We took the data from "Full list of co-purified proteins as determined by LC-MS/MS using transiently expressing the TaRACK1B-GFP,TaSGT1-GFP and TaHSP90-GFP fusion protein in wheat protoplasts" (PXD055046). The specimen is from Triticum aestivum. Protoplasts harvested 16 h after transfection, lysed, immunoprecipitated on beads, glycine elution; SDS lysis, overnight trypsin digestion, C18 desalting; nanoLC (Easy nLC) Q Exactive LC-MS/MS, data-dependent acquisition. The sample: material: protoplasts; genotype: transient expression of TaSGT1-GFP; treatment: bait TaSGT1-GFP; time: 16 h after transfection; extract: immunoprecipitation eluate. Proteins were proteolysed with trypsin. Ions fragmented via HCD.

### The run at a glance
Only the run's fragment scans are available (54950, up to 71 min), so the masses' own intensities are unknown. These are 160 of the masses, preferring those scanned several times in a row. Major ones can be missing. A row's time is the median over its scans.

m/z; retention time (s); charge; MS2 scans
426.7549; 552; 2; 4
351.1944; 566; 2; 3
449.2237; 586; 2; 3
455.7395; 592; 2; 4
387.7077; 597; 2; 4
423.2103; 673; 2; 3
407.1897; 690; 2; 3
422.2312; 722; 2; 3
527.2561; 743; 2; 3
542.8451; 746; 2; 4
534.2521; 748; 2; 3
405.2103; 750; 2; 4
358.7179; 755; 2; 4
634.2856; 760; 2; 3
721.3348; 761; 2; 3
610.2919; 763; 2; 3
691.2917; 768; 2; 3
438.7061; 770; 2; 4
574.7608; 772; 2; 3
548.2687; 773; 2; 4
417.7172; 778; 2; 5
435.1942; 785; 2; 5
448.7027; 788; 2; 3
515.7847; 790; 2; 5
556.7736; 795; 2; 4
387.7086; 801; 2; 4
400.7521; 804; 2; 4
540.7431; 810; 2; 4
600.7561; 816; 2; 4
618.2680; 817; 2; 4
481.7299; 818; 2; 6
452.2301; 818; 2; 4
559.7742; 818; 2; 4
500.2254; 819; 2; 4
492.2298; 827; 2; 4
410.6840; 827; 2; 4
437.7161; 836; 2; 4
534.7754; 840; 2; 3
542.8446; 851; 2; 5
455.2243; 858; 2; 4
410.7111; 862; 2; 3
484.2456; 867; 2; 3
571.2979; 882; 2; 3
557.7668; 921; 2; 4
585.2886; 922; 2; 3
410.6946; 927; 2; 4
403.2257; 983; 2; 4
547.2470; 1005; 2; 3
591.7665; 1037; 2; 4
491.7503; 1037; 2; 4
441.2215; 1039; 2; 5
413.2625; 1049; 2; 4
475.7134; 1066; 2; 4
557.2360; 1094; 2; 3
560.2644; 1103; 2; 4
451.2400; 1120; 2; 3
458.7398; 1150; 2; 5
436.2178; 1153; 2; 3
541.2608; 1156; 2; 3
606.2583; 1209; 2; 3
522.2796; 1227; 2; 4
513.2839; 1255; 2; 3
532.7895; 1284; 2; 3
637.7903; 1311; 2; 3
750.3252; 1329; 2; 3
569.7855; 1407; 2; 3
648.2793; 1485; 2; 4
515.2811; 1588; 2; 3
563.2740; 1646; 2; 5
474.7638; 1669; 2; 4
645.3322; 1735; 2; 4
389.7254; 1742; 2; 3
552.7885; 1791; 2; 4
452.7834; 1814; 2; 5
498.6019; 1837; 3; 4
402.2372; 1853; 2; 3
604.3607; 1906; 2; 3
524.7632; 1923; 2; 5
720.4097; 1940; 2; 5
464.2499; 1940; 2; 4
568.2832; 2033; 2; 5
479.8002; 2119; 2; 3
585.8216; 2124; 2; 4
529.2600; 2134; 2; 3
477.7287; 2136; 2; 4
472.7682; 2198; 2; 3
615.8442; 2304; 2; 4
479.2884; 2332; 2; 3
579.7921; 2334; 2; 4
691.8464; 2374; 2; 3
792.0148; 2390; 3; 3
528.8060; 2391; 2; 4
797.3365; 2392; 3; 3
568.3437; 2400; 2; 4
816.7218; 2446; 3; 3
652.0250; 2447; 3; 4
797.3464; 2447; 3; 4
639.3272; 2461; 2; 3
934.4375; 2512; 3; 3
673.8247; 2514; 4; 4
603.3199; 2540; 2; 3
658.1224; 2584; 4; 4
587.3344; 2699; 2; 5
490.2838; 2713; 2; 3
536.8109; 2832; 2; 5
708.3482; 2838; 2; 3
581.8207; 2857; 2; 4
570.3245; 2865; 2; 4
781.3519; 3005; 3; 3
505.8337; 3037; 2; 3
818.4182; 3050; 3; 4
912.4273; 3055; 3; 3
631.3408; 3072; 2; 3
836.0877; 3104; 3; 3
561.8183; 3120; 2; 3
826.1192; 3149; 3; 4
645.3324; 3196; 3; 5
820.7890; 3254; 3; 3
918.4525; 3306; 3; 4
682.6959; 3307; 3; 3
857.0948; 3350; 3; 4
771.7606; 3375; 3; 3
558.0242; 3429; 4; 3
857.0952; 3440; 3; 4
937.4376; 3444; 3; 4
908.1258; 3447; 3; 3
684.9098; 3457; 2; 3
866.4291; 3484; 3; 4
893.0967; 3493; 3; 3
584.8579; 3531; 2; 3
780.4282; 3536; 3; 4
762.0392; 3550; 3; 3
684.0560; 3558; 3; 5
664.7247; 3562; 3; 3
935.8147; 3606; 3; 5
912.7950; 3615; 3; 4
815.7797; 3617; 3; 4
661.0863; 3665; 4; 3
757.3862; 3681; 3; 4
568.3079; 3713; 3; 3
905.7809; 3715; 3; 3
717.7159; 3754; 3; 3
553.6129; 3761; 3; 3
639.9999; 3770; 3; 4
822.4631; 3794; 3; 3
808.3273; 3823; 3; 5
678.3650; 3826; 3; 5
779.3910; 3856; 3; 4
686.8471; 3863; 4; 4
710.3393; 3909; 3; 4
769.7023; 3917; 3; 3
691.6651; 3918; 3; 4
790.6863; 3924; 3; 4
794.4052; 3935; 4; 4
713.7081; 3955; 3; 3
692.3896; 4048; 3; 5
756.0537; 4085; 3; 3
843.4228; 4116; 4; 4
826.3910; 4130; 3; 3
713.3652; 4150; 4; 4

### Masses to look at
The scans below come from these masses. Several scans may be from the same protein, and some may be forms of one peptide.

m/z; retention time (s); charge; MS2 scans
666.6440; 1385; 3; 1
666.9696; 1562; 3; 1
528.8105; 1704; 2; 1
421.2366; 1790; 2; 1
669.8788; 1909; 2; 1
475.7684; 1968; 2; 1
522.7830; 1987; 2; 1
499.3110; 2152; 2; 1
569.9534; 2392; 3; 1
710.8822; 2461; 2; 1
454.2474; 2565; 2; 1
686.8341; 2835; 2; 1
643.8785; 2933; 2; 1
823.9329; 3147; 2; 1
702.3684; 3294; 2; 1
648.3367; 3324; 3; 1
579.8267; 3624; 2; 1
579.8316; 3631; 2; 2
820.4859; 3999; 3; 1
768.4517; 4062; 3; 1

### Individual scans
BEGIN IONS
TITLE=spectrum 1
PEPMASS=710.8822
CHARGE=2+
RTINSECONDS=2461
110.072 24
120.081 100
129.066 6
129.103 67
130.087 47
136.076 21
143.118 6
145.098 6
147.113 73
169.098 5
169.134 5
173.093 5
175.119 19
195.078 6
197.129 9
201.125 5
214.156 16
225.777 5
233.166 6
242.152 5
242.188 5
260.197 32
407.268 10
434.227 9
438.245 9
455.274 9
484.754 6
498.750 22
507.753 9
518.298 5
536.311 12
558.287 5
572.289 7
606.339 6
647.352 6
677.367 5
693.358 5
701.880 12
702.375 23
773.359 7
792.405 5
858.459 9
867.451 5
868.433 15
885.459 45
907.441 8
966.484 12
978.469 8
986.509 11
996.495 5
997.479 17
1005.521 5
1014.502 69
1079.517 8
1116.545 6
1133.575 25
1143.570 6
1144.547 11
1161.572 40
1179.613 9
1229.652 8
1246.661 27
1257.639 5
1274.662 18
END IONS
Rank 1: QIGRPAFDEFLK
Confidence in the match: confident, 99%
Source protein: Leucine aminopeptidase (A0A3B6LWC4)
Peak annotations: imm(F) = 120.081, y1 = 147.113, b9 = 1014.502, y1-H2O = 129.103, y1-NH3 = 130.087, b8 = 885.459, b10 = 1161.572, y2 = 260.197, a11 = 1246.661, a10 = 1133.575, parent-NH3^2 = 702.375, b9-H2O^2 = 498.750, b11 = 1274.662, b9-NH3 = 997.479, a2 = 214.156, b8-NH3 = 868.433, parent-H2O^2 = 701.880, y4 = 536.311, y8 = 966.484, b10-NH3 = 1144.547, a9 = 986.509, y3 = 407.268, b4 = 455.274, b4-NH3 = 438.245, b9^2 = 507.753, b8-H2O^2 = 434.227, y10 = 1179.613, b10-H2O^2 = 572.289, b6-NH3 = 606.339, b10-H2O = 1143.570, y2-H2O = 242.188, b9-H2O = 996.495, y4-H2O = 518.298, int(PA) = 169.098, b8-H2O = 867.451, b11-NH3 = 1257.639, b2 = 242.152

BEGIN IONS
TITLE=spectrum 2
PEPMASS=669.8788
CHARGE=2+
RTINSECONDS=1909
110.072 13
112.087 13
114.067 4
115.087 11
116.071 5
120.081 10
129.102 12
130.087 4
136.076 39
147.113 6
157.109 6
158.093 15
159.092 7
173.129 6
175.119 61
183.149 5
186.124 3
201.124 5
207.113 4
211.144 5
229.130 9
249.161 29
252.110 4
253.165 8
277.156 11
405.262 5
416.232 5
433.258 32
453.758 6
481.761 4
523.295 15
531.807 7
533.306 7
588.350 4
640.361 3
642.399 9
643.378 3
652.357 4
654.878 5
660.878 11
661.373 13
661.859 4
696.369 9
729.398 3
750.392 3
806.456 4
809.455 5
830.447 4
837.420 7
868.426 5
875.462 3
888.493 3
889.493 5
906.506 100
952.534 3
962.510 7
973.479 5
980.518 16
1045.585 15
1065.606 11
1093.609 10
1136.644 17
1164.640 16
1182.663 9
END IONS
Rank 1: YLRPLYSSLAR
Confidence in the match: confident, 99%
Source protein: Leucine aminopeptidase (A0A3B6LWC4)
Peak annotations: y8 = 906.506, y1 = 175.119, imm(Y) = 136.076, b3 = 433.258, a2 = 249.161, a10 = 1136.644, b10 = 1164.640, b8 = 980.518, y9-NH3 = 1045.585, y9-NH3^2 = 523.295, y1-NH3 = 158.093, parent-NH3^2 = 661.373, imm(R-NH3) = 112.087, parent-H2O^2 = 660.878, b2 = 277.156, a9 = 1065.606, b9 = 1093.609, y2-NH3 = 229.130, y6 = 696.369, y9^2 = 531.807, b8-H2O = 962.510, y5 = 533.306, y1-H2O = 157.109, int(SL-CO) = 173.129, y8^2 = 453.758, b3-NH3 = 416.232, y7 = 809.455, int(SL) = 201.124, int(PL-CO) = 183.149, a3 = 405.262, int(PL) = 211.144, b6 = 806.456, b8-H2O^2 = 481.761, y10^2 = 588.350, y8-H2O = 888.493, a8 = 952.534

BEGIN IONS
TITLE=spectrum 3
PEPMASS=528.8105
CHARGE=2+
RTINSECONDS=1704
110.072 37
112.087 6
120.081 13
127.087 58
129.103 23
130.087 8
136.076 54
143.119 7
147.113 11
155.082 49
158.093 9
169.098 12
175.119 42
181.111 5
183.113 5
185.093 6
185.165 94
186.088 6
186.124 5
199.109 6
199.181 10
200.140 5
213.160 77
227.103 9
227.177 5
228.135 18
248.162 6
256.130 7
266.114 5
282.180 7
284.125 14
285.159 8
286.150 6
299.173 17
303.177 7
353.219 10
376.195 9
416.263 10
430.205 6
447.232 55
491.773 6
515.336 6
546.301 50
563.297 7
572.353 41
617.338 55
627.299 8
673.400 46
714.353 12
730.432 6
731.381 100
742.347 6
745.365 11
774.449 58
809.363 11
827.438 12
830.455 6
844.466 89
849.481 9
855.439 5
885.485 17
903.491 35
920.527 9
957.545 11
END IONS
Rank 1: VLLNAVASNR
Confidence in the match: confident, 99%
Source protein: SEC7 domain-containing protein (CAMPLR22A2D_LOCUS1958, A0A9R1ES68)
Peak annotations: y7 = 731.381, a2 = 185.165, y8 = 844.466, b2 = 213.160, y4 = 447.232, y6 = 617.338, y5 = 546.301, y1 = 175.119, int(LN) = 228.135, int(LNA) = 299.173, y8-NH3 = 827.438, y7-NH3 = 714.353, y9 = 957.545, int(LL-CO) = 199.181, y3 = 376.195, y1-NH3 = 158.093, y4-NH3 = 430.205, imm(R-NH3) = 112.087, int(NA) = 186.088, int(LN-CO) = 200.140, int(LL) = 227.177

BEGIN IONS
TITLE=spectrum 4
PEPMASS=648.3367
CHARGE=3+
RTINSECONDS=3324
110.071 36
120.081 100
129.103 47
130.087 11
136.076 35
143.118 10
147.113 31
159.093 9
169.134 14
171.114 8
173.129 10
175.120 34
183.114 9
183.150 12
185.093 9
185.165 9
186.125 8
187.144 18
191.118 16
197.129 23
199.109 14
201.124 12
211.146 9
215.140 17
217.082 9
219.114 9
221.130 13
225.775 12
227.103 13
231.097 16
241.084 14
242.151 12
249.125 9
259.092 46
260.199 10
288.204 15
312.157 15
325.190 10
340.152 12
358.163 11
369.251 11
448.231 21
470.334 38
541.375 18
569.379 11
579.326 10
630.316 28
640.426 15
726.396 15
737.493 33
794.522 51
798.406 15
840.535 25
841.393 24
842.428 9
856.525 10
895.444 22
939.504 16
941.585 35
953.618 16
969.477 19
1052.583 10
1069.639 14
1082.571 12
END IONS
Rank 1: AFPVSAFQLSPPAPEGEAK
Confidence in the match: fairly confident, 90%
Source protein: DUF538 family protein (CFC21_103493, A0A9R1M7Y2)
Peak annotations: imm(F) = 120.081, y1-H2O = 129.103, y1 = 147.113, y6 = 630.316, y9 = 895.444, y9^2 = 448.231, a2 = 191.118, y8 = 798.406, y2-NH3 = 201.124, y1-NH3 = 130.087, b2 = 219.114
Likely co-fragmented peptide: LTLQDFAAVYR (2+), giving y1 = 175.120, b2 = 215.140, y5 = 579.326, y6 = 726.396, y8 = 969.477, y9 = 1082.571

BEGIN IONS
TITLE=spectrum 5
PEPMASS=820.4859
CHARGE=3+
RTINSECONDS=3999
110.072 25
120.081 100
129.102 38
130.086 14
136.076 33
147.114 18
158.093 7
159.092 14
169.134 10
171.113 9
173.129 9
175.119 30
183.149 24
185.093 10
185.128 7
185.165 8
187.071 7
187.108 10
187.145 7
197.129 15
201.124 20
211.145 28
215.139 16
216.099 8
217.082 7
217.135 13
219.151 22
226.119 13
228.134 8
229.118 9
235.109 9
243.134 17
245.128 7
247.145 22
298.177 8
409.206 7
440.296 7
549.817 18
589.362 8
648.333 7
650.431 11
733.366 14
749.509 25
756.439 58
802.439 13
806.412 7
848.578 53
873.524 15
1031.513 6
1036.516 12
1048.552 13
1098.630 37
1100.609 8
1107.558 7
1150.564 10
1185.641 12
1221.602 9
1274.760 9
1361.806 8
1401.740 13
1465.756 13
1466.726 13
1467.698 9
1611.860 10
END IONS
Rank 1: RGLIPLVVPLSESPQGNLTSLLR
Confidence in the match: fairly confident, 90%
Source protein: Uncharacterized protein (LOC123099207, A0A3B6U6N9)
Peak annotations: b8 = 848.578, y10 = 1098.630, y1 = 175.119, b7 = 749.509, y10^2 = 549.817, y8 = 873.524, y13 = 1401.740, y11 = 1185.641, b6 = 650.431, y15 = 1611.860, b12 = 1274.760, b13 = 1361.806, y5 = 589.362, int(PLS) = 298.177, y1-NH3 = 158.093, b4 = 440.296

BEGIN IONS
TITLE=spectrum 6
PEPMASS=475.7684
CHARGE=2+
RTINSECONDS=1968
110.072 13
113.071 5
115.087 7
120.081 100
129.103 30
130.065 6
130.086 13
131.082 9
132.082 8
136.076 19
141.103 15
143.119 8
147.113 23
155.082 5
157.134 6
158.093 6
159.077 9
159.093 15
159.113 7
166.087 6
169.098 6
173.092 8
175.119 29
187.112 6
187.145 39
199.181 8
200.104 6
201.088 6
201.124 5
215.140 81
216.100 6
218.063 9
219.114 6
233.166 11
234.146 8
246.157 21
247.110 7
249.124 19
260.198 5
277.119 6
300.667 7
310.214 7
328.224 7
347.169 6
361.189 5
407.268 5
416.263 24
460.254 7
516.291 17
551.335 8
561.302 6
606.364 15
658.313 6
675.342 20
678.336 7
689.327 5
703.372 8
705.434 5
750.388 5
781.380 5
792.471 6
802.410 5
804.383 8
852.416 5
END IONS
Rank 1: ASSVAQFLK
Confidence in the match: confident, 99%
Source protein: SEC7 domain-containing protein (CAMPLR22A2D_LOCUS1958, A0A9R1ES68)
Peak annotations: imm(F) = 120.081, y1-H2O = 129.103, y1 = 147.113, y5 = 606.364, y1-NH3 = 130.086, a2 = 131.082, b2 = 159.077, y7 = 792.471, y2 = 260.198, y3 = 407.268, y6 = 705.434

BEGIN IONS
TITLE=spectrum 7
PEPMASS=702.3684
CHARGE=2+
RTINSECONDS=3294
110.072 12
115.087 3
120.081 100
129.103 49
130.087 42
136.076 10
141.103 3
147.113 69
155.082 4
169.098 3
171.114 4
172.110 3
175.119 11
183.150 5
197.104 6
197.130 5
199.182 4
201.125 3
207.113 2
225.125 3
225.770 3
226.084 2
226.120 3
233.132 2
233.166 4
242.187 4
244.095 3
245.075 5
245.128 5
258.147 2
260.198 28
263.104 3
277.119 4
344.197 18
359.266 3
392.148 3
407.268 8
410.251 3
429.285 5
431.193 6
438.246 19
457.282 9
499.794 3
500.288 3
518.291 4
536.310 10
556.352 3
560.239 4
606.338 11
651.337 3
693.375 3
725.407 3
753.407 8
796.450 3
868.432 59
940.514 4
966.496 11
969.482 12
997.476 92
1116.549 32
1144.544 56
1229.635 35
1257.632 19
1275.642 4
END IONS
Compared with scan 1, the neutral mass is about 17.03 Da lighter. The peaks in common include that scan's y1, y2, y3, y4 and y8. Shifted by that mass: scan 1's b2 to 225.125, b4 to 438.246, b8 to 868.432, b9 to 997.476, b10 to 1144.544.
Rank 1: [Gln->pyro-Glu]-QIGRPAFDEFLK
Confidence in the match: confident, 99%
Source protein: Leucine aminopeptidase (A0A3B6LWC4)
Peak annotations: imm(F) = 120.081, b9 = 997.476, y1 = 147.113, b8 = 868.432, b10 = 1144.544, y1-H2O = 129.103, y1-NH3 = 130.087, a11 = 1229.635, a10 = 1116.549, y2 = 260.198, b11 = 1257.632, b4 = 438.246, a9 = 969.482, b6 = 606.338, y8 = 966.496, y4 = 536.310, b7 = 753.407, y3 = 407.268, int(PAFD) = 431.193, a2 = 197.130, int(PAFDE) = 560.239, int(IG) = 171.114, y2-H2O = 242.187, int(EF) = 277.119, int(FD) = 263.104, a7 = 725.407, int(PA-CO) = 141.103, y5 = 651.337, int(FDE) = 392.148, a4 = 410.251, int(PA) = 169.098, b2 = 225.125, b2-H2O = 207.113

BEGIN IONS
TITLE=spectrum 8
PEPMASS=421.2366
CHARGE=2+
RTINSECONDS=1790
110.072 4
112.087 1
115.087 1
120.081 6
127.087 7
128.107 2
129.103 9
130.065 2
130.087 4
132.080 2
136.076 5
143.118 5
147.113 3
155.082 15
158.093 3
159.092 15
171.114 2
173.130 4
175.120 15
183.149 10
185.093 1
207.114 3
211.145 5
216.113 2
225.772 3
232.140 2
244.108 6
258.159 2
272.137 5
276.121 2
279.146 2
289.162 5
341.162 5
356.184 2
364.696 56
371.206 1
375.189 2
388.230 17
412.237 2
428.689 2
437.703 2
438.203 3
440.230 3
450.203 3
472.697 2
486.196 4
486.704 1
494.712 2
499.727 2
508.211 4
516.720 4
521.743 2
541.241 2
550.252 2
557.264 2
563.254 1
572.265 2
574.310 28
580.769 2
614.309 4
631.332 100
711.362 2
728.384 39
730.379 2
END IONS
Rank 1: LPGWVNR
Confidence in the match: tentative, 50%
Other possibilities: IPGWVNR, tentative, 50%
Source protein: PPPDE domain-containing protein (CFC21_106473, A0A9R1MEY4)
Peak annotations (first sequence): y5 = 631.332, y6^2 = 364.696, y6 = 728.384, y4 = 574.310, y3 = 388.230, imm(W) = 159.092, int(PG) = 155.082, y1 = 175.120, a2 = 183.149, int(PG-CO) = 127.087, int(GW) = 244.108, int(PGW) = 341.162, y2-NH3 = 272.137, y2 = 289.162, b2 = 211.145, y5-NH3 = 614.309, y1-NH3 = 158.093, int(PGWV) = 440.230, int(GW-CO) = 216.113, y6-NH3^2 = 356.184, y4-NH3^2 = 279.146, parent-H2O^2 = 412.237, y6-NH3 = 711.362, y3-NH3 = 371.206, imm(R-NH3) = 112.087

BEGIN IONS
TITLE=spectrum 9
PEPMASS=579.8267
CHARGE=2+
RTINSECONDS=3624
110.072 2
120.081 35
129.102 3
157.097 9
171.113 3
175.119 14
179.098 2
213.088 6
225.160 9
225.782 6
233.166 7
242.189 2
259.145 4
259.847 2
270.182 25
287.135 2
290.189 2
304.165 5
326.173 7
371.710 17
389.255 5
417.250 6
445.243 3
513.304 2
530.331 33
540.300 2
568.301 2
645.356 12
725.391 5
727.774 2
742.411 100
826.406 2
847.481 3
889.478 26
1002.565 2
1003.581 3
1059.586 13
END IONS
Rank 1: VGLFPDILER
Confidence in the match: confident, 99%
Source protein: Uncharacterized protein (LOC123099207, A0A3B6U6N9)
Peak annotations: b7 = 742.411, imm(F) = 120.081, y4 = 530.331, y7 = 889.478, b3 = 270.182, y6^2 = 371.710, y1 = 175.119, y9 = 1059.586, y5 = 645.356, b2 = 157.097, int(PDI) = 326.173, int(PD) = 213.088, b4 = 417.250, a4 = 389.255, y6-NH3 = 725.391, y2 = 304.165, y7^2 = 445.243, a2 = 129.102, int(GL) = 171.113, y8 = 1002.565, y2-NH3 = 287.135, a3 = 242.189, int(PDILE) = 568.301, y4-NH3 = 513.304

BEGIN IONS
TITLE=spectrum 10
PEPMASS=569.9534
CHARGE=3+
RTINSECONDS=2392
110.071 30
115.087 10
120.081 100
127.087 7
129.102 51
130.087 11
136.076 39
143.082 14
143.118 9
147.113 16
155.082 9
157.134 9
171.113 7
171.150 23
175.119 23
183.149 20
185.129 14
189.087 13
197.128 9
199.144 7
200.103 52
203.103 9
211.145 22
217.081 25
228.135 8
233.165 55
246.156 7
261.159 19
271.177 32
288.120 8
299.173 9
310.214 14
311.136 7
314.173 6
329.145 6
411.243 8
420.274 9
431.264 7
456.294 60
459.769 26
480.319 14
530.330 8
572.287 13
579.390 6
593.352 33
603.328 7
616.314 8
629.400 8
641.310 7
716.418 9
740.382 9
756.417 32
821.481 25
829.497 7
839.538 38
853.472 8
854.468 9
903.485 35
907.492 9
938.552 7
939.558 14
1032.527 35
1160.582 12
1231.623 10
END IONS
Rank 1: IFSEAQEFYHPIAR
Confidence in the match: confident, 99%
Source protein: Leucine aminopeptidase (A0A3B6LWC4)
Peak annotations: imm(F) = 120.081, y4 = 456.294, a2 = 233.165, int(AQ) = 200.103, imm(Y) = 136.076, y7 = 903.485, y8 = 1032.527, y5 = 593.352, y6 = 756.417, imm(H) = 110.071, int(SE) = 217.081, y1 = 175.119, int(PI) = 211.145, int(PI-CO) = 183.149, b2 = 261.159, int(IA) = 185.129, y9-NH3^2 = 572.287, int(SE-CO) = 189.087, y9 = 1160.582, y10 = 1231.623, int(IA-CO) = 157.134, int(SEA) = 288.120, y10^2 = 616.314, y2 = 246.156, int(EAQ-H2O) = 311.136, int(EAQ) = 329.145

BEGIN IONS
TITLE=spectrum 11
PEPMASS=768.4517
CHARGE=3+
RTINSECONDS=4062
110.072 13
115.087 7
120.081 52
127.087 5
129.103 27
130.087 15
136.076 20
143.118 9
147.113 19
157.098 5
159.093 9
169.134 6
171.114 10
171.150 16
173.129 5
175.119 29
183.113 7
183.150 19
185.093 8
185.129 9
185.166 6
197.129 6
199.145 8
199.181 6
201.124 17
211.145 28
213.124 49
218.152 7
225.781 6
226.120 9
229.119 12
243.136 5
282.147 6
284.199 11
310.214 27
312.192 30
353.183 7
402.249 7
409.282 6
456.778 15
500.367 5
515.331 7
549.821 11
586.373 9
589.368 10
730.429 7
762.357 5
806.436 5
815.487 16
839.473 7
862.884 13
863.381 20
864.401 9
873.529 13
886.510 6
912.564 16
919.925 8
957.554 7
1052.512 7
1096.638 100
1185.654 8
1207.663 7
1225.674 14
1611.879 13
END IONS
Relative to scan 5, this peptide measures about 156.10 Da lighter. Recurring here: scan 5's y1, y5, y8, y10^2, y11 and y15. Shifted by that mass: that scan's b4 to 284.199 (b3 here).
Rank 1: GLIPLVVPLSESPQGNLTSLLR
Confidence in the match: fairly confident, 90%
Source protein: Uncharacterized protein (LOC123099207, A0A3B6U6N9)
Peak annotations: y1 = 175.119, y15 = 1611.879, y8 = 873.529, y10^2 = 549.821, b3 = 284.199, y5 = 589.368, b2 = 171.114, a2 = 143.118, y11 = 1185.654, y15^2 = 806.436

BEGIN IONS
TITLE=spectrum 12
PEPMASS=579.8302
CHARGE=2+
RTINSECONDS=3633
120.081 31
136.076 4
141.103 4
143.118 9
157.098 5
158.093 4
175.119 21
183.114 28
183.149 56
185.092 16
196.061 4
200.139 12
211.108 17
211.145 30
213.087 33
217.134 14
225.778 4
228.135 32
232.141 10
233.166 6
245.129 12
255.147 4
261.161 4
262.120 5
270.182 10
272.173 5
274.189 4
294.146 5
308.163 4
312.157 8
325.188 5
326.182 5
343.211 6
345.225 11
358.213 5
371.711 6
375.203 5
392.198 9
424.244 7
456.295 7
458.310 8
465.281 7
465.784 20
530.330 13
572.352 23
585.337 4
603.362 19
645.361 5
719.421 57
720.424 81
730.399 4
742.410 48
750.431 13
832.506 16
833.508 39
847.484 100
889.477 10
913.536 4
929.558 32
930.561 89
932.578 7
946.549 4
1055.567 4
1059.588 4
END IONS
The same precursor as scan 9 and at about the same time. Shared peaks include scan 9's b3, b7, y1, y4, y5, y6^2, y7 and y9.
Rank 1: VGLFPDILER
Confidence in the match: fairly confident, 90%
Source protein: Uncharacterized protein (LOC123099207, A0A3B6U6N9)
Peak annotations: b7 = 742.410, imm(F) = 120.081, y1 = 175.119, y4 = 530.330, b3 = 270.182, y7 = 889.477, y6^2 = 371.711, y5 = 645.361, b2 = 157.098, y9 = 1059.588, y1-NH3 = 158.093

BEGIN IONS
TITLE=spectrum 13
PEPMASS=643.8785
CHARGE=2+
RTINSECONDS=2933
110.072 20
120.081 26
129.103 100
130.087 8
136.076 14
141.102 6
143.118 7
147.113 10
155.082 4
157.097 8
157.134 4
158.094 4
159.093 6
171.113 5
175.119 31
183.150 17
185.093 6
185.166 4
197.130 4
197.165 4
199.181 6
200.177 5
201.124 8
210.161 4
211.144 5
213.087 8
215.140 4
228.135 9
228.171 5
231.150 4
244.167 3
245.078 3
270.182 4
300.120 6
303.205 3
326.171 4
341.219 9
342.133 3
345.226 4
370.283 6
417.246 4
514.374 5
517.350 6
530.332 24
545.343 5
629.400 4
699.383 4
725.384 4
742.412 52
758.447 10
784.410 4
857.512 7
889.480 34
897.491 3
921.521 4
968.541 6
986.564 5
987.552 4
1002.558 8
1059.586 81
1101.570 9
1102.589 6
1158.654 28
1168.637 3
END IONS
Against scan 12, the neutral mass is about 128.10 Da heavier. Shared peaks include scan 12's y1, y4, y7 and y9.
Rank 1: KVGLFPDILER
Confidence in the match: confident, 99%
Source protein: Uncharacterized protein (LOC123099207, A0A3B6U6N9)
Peak annotations: int(VG-CO) = 129.103, y9 = 1059.586, y6 = 742.412, y7 = 889.480, y1 = 175.119, y10 = 1158.654, imm(F) = 120.081, y4 = 530.332, int(VG) = 157.097, y8 = 1002.558, int(PD) = 213.087, int(GL-CO) = 143.118, int(PD-CO) = 185.093, a5 = 517.350, b2 = 228.171, int(GL) = 171.113, b2-NH3 = 211.144, a2 = 200.177, b5 = 545.343, y3 = 417.246, y6-NH3 = 725.384, y1-NH3 = 158.094, int(VGL) = 270.182, b2-H2O = 210.161, int(PDI) = 326.171

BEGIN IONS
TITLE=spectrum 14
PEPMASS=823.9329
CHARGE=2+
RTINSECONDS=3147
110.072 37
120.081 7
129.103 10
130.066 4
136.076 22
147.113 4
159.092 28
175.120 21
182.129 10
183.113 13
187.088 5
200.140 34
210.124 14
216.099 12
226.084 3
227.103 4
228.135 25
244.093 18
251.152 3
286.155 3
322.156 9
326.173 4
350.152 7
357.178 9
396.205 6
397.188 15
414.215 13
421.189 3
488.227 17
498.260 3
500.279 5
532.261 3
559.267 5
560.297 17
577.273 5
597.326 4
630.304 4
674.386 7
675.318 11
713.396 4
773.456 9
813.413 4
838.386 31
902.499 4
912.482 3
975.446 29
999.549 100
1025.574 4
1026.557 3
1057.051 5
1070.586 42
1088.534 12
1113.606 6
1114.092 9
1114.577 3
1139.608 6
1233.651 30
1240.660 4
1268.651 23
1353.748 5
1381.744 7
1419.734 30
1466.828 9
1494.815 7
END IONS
Rank 1: QVWYAPEVTAVVER
Confidence in the match: confident, 99%
Source protein: DUF538 family protein (CFC21_103493, A0A9R1M7Y2)
Peak annotations: y9 = 999.549, y10 = 1070.586, a2 = 200.140, y11 = 1233.651, y12 = 1419.734, imm(W) = 159.092, b2 = 228.135, imm(Y) = 136.076, y1 = 175.120, b3-NH3 = 397.188, b2-H2O = 210.124, b3 = 414.215, y7 = 773.456, int(WY-CO) = 322.156, y6 = 674.386, int(WY) = 350.152, b3-H2O = 396.205, y9^2 = 500.279, b4-H2O = 559.267, int(PE) = 227.103, b5-H2O = 630.304, y8 = 902.499, int(PEV) = 326.173, int(PEVTAV) = 597.326, int(WYA) = 421.189, y2-H2O = 286.155, int(PEVTA) = 498.260

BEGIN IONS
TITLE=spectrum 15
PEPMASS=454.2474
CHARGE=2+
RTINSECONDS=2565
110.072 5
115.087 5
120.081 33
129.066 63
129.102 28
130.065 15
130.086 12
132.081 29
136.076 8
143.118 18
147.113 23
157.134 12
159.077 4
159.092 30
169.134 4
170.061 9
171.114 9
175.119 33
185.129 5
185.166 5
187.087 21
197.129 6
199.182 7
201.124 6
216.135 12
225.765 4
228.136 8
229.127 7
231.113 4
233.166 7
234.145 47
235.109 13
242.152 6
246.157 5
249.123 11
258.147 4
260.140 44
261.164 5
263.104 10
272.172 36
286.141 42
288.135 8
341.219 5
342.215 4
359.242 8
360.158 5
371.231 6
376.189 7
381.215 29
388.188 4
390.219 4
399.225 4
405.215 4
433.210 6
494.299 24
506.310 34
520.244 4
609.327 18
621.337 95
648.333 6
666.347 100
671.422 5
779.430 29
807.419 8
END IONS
Rank 1: GALGDLFSK
Confidence in the match: confident, 99%
Source protein: SEC7 domain-containing protein (CAMPLR22A2D_LOCUS1958, A0A9R1ES68)
Peak annotations: y6 = 666.347, b2 = 129.066, y2 = 234.145, int(LGD) = 286.141, imm(F) = 120.081, y3 = 381.215, y7 = 779.430, y1-H2O = 129.102, y4 = 494.299, y1 = 147.113, y5 = 609.327, y1-NH3 = 130.086, y2-H2O = 216.135, int(DLF) = 376.189, y6-H2O = 648.333, b3 = 242.152, int(GDLF) = 433.210, int(LGDL) = 399.225, y7^2 = 390.219
Likely co-fragmented peptide: TWDFIAR (2+), giving y1 = 175.119, y2 = 246.157, b2 = 288.135, y3 = 359.242, y4 = 506.310, y5 = 621.337, y6 = 807.419

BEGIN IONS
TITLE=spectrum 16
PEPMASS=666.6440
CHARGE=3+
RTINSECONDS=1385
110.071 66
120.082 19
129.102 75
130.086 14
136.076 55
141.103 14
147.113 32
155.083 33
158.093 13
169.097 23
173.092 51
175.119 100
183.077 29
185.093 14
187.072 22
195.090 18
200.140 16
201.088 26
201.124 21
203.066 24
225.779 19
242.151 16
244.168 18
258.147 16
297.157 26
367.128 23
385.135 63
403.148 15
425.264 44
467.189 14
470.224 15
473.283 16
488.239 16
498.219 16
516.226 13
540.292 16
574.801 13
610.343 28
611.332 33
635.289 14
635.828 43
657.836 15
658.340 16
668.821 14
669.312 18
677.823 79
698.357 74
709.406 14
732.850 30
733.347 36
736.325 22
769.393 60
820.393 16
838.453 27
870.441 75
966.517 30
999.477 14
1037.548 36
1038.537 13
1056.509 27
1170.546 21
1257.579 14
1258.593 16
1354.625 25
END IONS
Rank 1: EASDLQPSNGETASADIHR
Confidence in the match: confident, 99%
Source protein: SEC7 domain-containing protein (CAMPLR22A2D_LOCUS1958, A0A9R1ES68)
Peak annotations: y1 = 175.119, y13^2 = 677.823, y8 = 870.441, y6 = 698.357, imm(H) = 110.071, b4-H2O = 385.135, y7 = 769.393, a2 = 173.092, y3 = 425.264, y14-NH3^2 = 733.347, y5 = 611.332, y14-H2O^2 = 732.850, b2-H2O = 183.077, y10 = 1056.509, b2 = 201.088, y5-H2O^2 = 297.157, y13 = 1354.625, int(SD) = 203.066, int(GE) = 187.072, y11 = 1170.546, y13-NH3^2 = 669.312, b5-H2O = 498.219, int(LQ) = 242.151, y4 = 540.292, a5 = 488.239, b4 = 403.148, y13-H2O^2 = 668.821, y12 = 1257.579, int(PS) = 185.093, y9 = 999.477, b5 = 516.226, y1-NH3 = 158.093

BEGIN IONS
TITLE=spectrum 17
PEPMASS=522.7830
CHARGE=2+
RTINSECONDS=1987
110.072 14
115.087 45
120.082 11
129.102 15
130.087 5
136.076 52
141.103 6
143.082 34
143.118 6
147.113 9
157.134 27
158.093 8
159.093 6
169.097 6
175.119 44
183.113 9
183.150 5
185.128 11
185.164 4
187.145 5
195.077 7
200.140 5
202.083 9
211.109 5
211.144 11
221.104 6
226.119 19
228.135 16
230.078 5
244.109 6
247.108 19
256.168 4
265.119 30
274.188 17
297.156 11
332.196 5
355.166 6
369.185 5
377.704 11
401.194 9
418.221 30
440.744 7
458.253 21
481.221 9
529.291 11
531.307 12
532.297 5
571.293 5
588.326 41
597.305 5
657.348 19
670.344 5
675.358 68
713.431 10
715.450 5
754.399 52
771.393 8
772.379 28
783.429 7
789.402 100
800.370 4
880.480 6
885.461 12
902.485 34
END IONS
Rank 1: AALNSGIGWR
Confidence in the match: confident, 99%
Source protein: Leucine aminopeptidase (A0A3B6LWC4)
Peak annotations: y7 = 789.402, y6 = 675.358, a2 = 115.087, y1 = 175.119, y5 = 588.326, y8 = 902.485, b2 = 143.082, y3 = 418.221, y7-NH3 = 772.379, int(AL-CO) = 157.134, y6-H2O = 657.348, int(LN) = 228.135, y8-NH3 = 885.461, y4 = 531.307, int(AL) = 185.128, int(NS) = 202.083, y3-NH3 = 401.194, y1-NH3 = 158.093, y7-H2O = 771.393, int(GW) = 244.109, imm(W) = 159.093, int(LN-CO) = 200.140, b3 = 256.168

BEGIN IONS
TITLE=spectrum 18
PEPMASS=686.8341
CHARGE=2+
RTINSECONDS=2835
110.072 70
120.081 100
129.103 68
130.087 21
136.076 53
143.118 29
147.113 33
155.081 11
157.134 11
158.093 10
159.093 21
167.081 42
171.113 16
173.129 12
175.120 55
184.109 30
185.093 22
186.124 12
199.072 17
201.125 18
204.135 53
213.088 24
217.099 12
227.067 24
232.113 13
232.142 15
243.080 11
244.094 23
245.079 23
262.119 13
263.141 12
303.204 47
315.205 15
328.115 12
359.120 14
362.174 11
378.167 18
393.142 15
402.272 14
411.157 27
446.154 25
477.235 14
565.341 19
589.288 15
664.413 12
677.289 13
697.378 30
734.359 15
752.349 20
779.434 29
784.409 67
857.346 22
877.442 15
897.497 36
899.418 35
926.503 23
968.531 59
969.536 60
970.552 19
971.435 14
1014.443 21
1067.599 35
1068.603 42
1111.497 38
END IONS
Rank 1: EDTTFDVYVVGK
Confidence in the match: confident, 99%
Source protein: a variant or close relative of Dienelactone hydrolase domain-containing protein (LOC123060310, A0A3B6ECI3)
Peak annotations: imm(F) = 120.081, y1-H2O = 129.103, y2 = 204.135, imm(Y) = 136.076, y3 = 303.204, y1 = 147.113, y7 = 779.434, b2-H2O = 227.067, b2 = 245.079, y8 = 926.503, y1-NH3 = 130.087, y5 = 565.341, int(DVY) = 378.167, int(DVYV) = 477.235, y4 = 402.272, b3-H2O = 328.115, y6 = 664.413, y2-H2O = 186.124, int(FDV) = 362.174
Likely co-fragmented peptide: QMGLSDQDIVALSGGHTLGR (3+), giving y1 = 175.120, y2 = 232.142, y7 = 697.378, y8 = 784.409, y9 = 897.497, y10 = 968.531, y11 = 1067.599

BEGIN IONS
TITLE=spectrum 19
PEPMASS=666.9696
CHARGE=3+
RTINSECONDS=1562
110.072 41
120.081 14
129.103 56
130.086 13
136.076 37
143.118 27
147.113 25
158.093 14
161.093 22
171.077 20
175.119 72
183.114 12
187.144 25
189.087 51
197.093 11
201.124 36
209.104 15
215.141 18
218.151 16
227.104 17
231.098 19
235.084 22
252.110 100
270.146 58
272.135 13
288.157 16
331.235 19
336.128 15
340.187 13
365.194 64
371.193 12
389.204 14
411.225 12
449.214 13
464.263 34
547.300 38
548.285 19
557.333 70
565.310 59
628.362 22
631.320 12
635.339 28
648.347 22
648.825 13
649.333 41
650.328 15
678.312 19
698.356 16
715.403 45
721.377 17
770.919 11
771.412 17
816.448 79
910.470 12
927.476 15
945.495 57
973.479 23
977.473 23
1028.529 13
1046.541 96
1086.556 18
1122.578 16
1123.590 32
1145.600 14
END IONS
Rank 1: EASDLQPSN[Deamidated]GETASADIHR
Confidence in the match: tentative, 40%
Source protein: SEC7 domain-containing protein (CAMPLR22A2D_LOCUS1958, A0A9R1ES68), if the peptide is right
Peak annotations: y1 = 175.119, imm(H) = 110.072, y13^2 = 678.312, y6 = 698.356, y1-NH3 = 158.093

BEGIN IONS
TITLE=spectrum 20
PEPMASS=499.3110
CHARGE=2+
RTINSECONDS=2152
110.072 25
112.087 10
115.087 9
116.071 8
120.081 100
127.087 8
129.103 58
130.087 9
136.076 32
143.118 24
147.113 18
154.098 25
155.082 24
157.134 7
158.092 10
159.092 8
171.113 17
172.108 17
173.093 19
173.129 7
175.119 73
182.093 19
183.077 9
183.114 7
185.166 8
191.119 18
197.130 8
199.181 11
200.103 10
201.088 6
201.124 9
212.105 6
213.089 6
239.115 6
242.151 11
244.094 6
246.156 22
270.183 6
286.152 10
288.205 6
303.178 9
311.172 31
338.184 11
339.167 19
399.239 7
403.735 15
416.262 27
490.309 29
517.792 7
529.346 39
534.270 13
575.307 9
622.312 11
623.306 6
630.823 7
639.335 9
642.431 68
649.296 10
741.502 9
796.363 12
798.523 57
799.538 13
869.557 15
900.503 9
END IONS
Rank 1: QAGVLLLQR
Confidence in the match: confident, 99%
Source protein: Ribokinase (LOC123078745, A0A3B6EGN4)
Peak annotations: y1 = 175.119, y5 = 642.431, y7 = 798.523, y4 = 529.346, parent-H2O^2 = 490.309, y3 = 416.262, b2-H2O = 182.093, b4-NH3 = 339.167, a2 = 172.108, y8 = 869.557, b4-H2O = 338.184, y2-NH3 = 286.152, imm(R-NH3) = 112.087, y1-NH3 = 158.092, b2 = 200.103, y2 = 303.178, y6 = 741.502, b2-NH3 = 183.077, y3-NH3 = 399.239, int(GVL) = 270.183, b3-H2O = 239.115

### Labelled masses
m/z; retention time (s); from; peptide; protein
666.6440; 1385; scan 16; EASDLQPSNGETASADIHR; SEC7 domain-containing protein (A0A9R1ES68)
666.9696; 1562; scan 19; EASDLQPSN[Deamidated]GETASADIHR (only a guess); SEC7 domain-containing protein (A0A9R1ES68), if the peptide is right
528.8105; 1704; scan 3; VLLNAVASNR; SEC7 domain-containing protein (A0A9R1ES68)
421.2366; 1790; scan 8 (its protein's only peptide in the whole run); LPGWVNR (I or L uncertain); PPPDE domain-containing protein (A0A9R1MEY4) (rests on one peptide)
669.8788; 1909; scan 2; YLRPLYSSLAR; Leucine aminopeptidase (A0A3B6LWC4)
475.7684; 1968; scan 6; ASSVAQFLK; SEC7 domain-containing protein (A0A9R1ES68)
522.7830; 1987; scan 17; AALNSGIGWR; Leucine aminopeptidase (A0A3B6LWC4)
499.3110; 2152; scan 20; QAGVLLLQR; Ribokinase (A0A3B6EGN4)
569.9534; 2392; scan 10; IFSEAQEFYHPIAR; Leucine aminopeptidase (A0A3B6LWC4)
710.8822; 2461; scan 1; QIGRPAFDEFLK; Leucine aminopeptidase (A0A3B6LWC4)
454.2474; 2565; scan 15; GALGDLFSK; SEC7 domain-containing protein (A0A9R1ES68)
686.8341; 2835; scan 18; EDTTFDVYVVGK; a variant or close relative of Dienelactone hydrolase domain-containing protein (A0A3B6ECI3)
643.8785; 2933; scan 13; KVGLFPDILER; Uncharacterized protein (A0A3B6U6N9)
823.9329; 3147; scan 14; QVWYAPEVTAVVER; DUF538 family protein (A0A9R1M7Y2)
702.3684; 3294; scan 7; [Gln->pyro-Glu]-QIGRPAFDEFLK; Leucine aminopeptidase (A0A3B6LWC4)
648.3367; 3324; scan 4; AFPVSAFQLSPPAPEGEAK; DUF538 family protein (A0A9R1M7Y2)
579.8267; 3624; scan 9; VGLFPDILER; Uncharacterized protein (A0A3B6U6N9)
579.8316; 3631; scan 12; VGLFPDILER; Uncharacterized protein (A0A3B6U6N9)
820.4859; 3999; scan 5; RGLIPLVVPLSESPQGNLTSLLR; Uncharacterized protein (A0A3B6U6N9)
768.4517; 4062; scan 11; GLIPLVVPLSESPQGNLTSLLR; Uncharacterized protein (A0A3B6U6N9)

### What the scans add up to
- Scans 1, 2, 7, 10 and 17: 4 peptides of Leucine aminopeptidase (A0A3B6LWC4). These scans cover residues 351-360, 409-420, 568-578 and 591-604 of its 615 residues.
- Scans 3, 6, 15 and 16: 4 peptides of SEC7 domain-containing protein (CAMPLR22A2D_LOCUS1958, A0A9R1ES68). These scans cover residues 150-159, 589-597, 1634-1652 and 1700-1708 of its 1715 residues. Scan 19 may belong here too.
- Scans 4 and 14: 2 peptides of DUF538 family protein (CFC21_103493, A0A9R1M7Y2). These scans cover residues 75-88 and 131-149 of its 157 residues.
- Scans 5, 9, 11, 12 and 13: 4 peptides of Uncharacterized protein (LOC123099207, A0A3B6U6N9). These scans cover residues 85-107 and 195-205 of its 357 residues.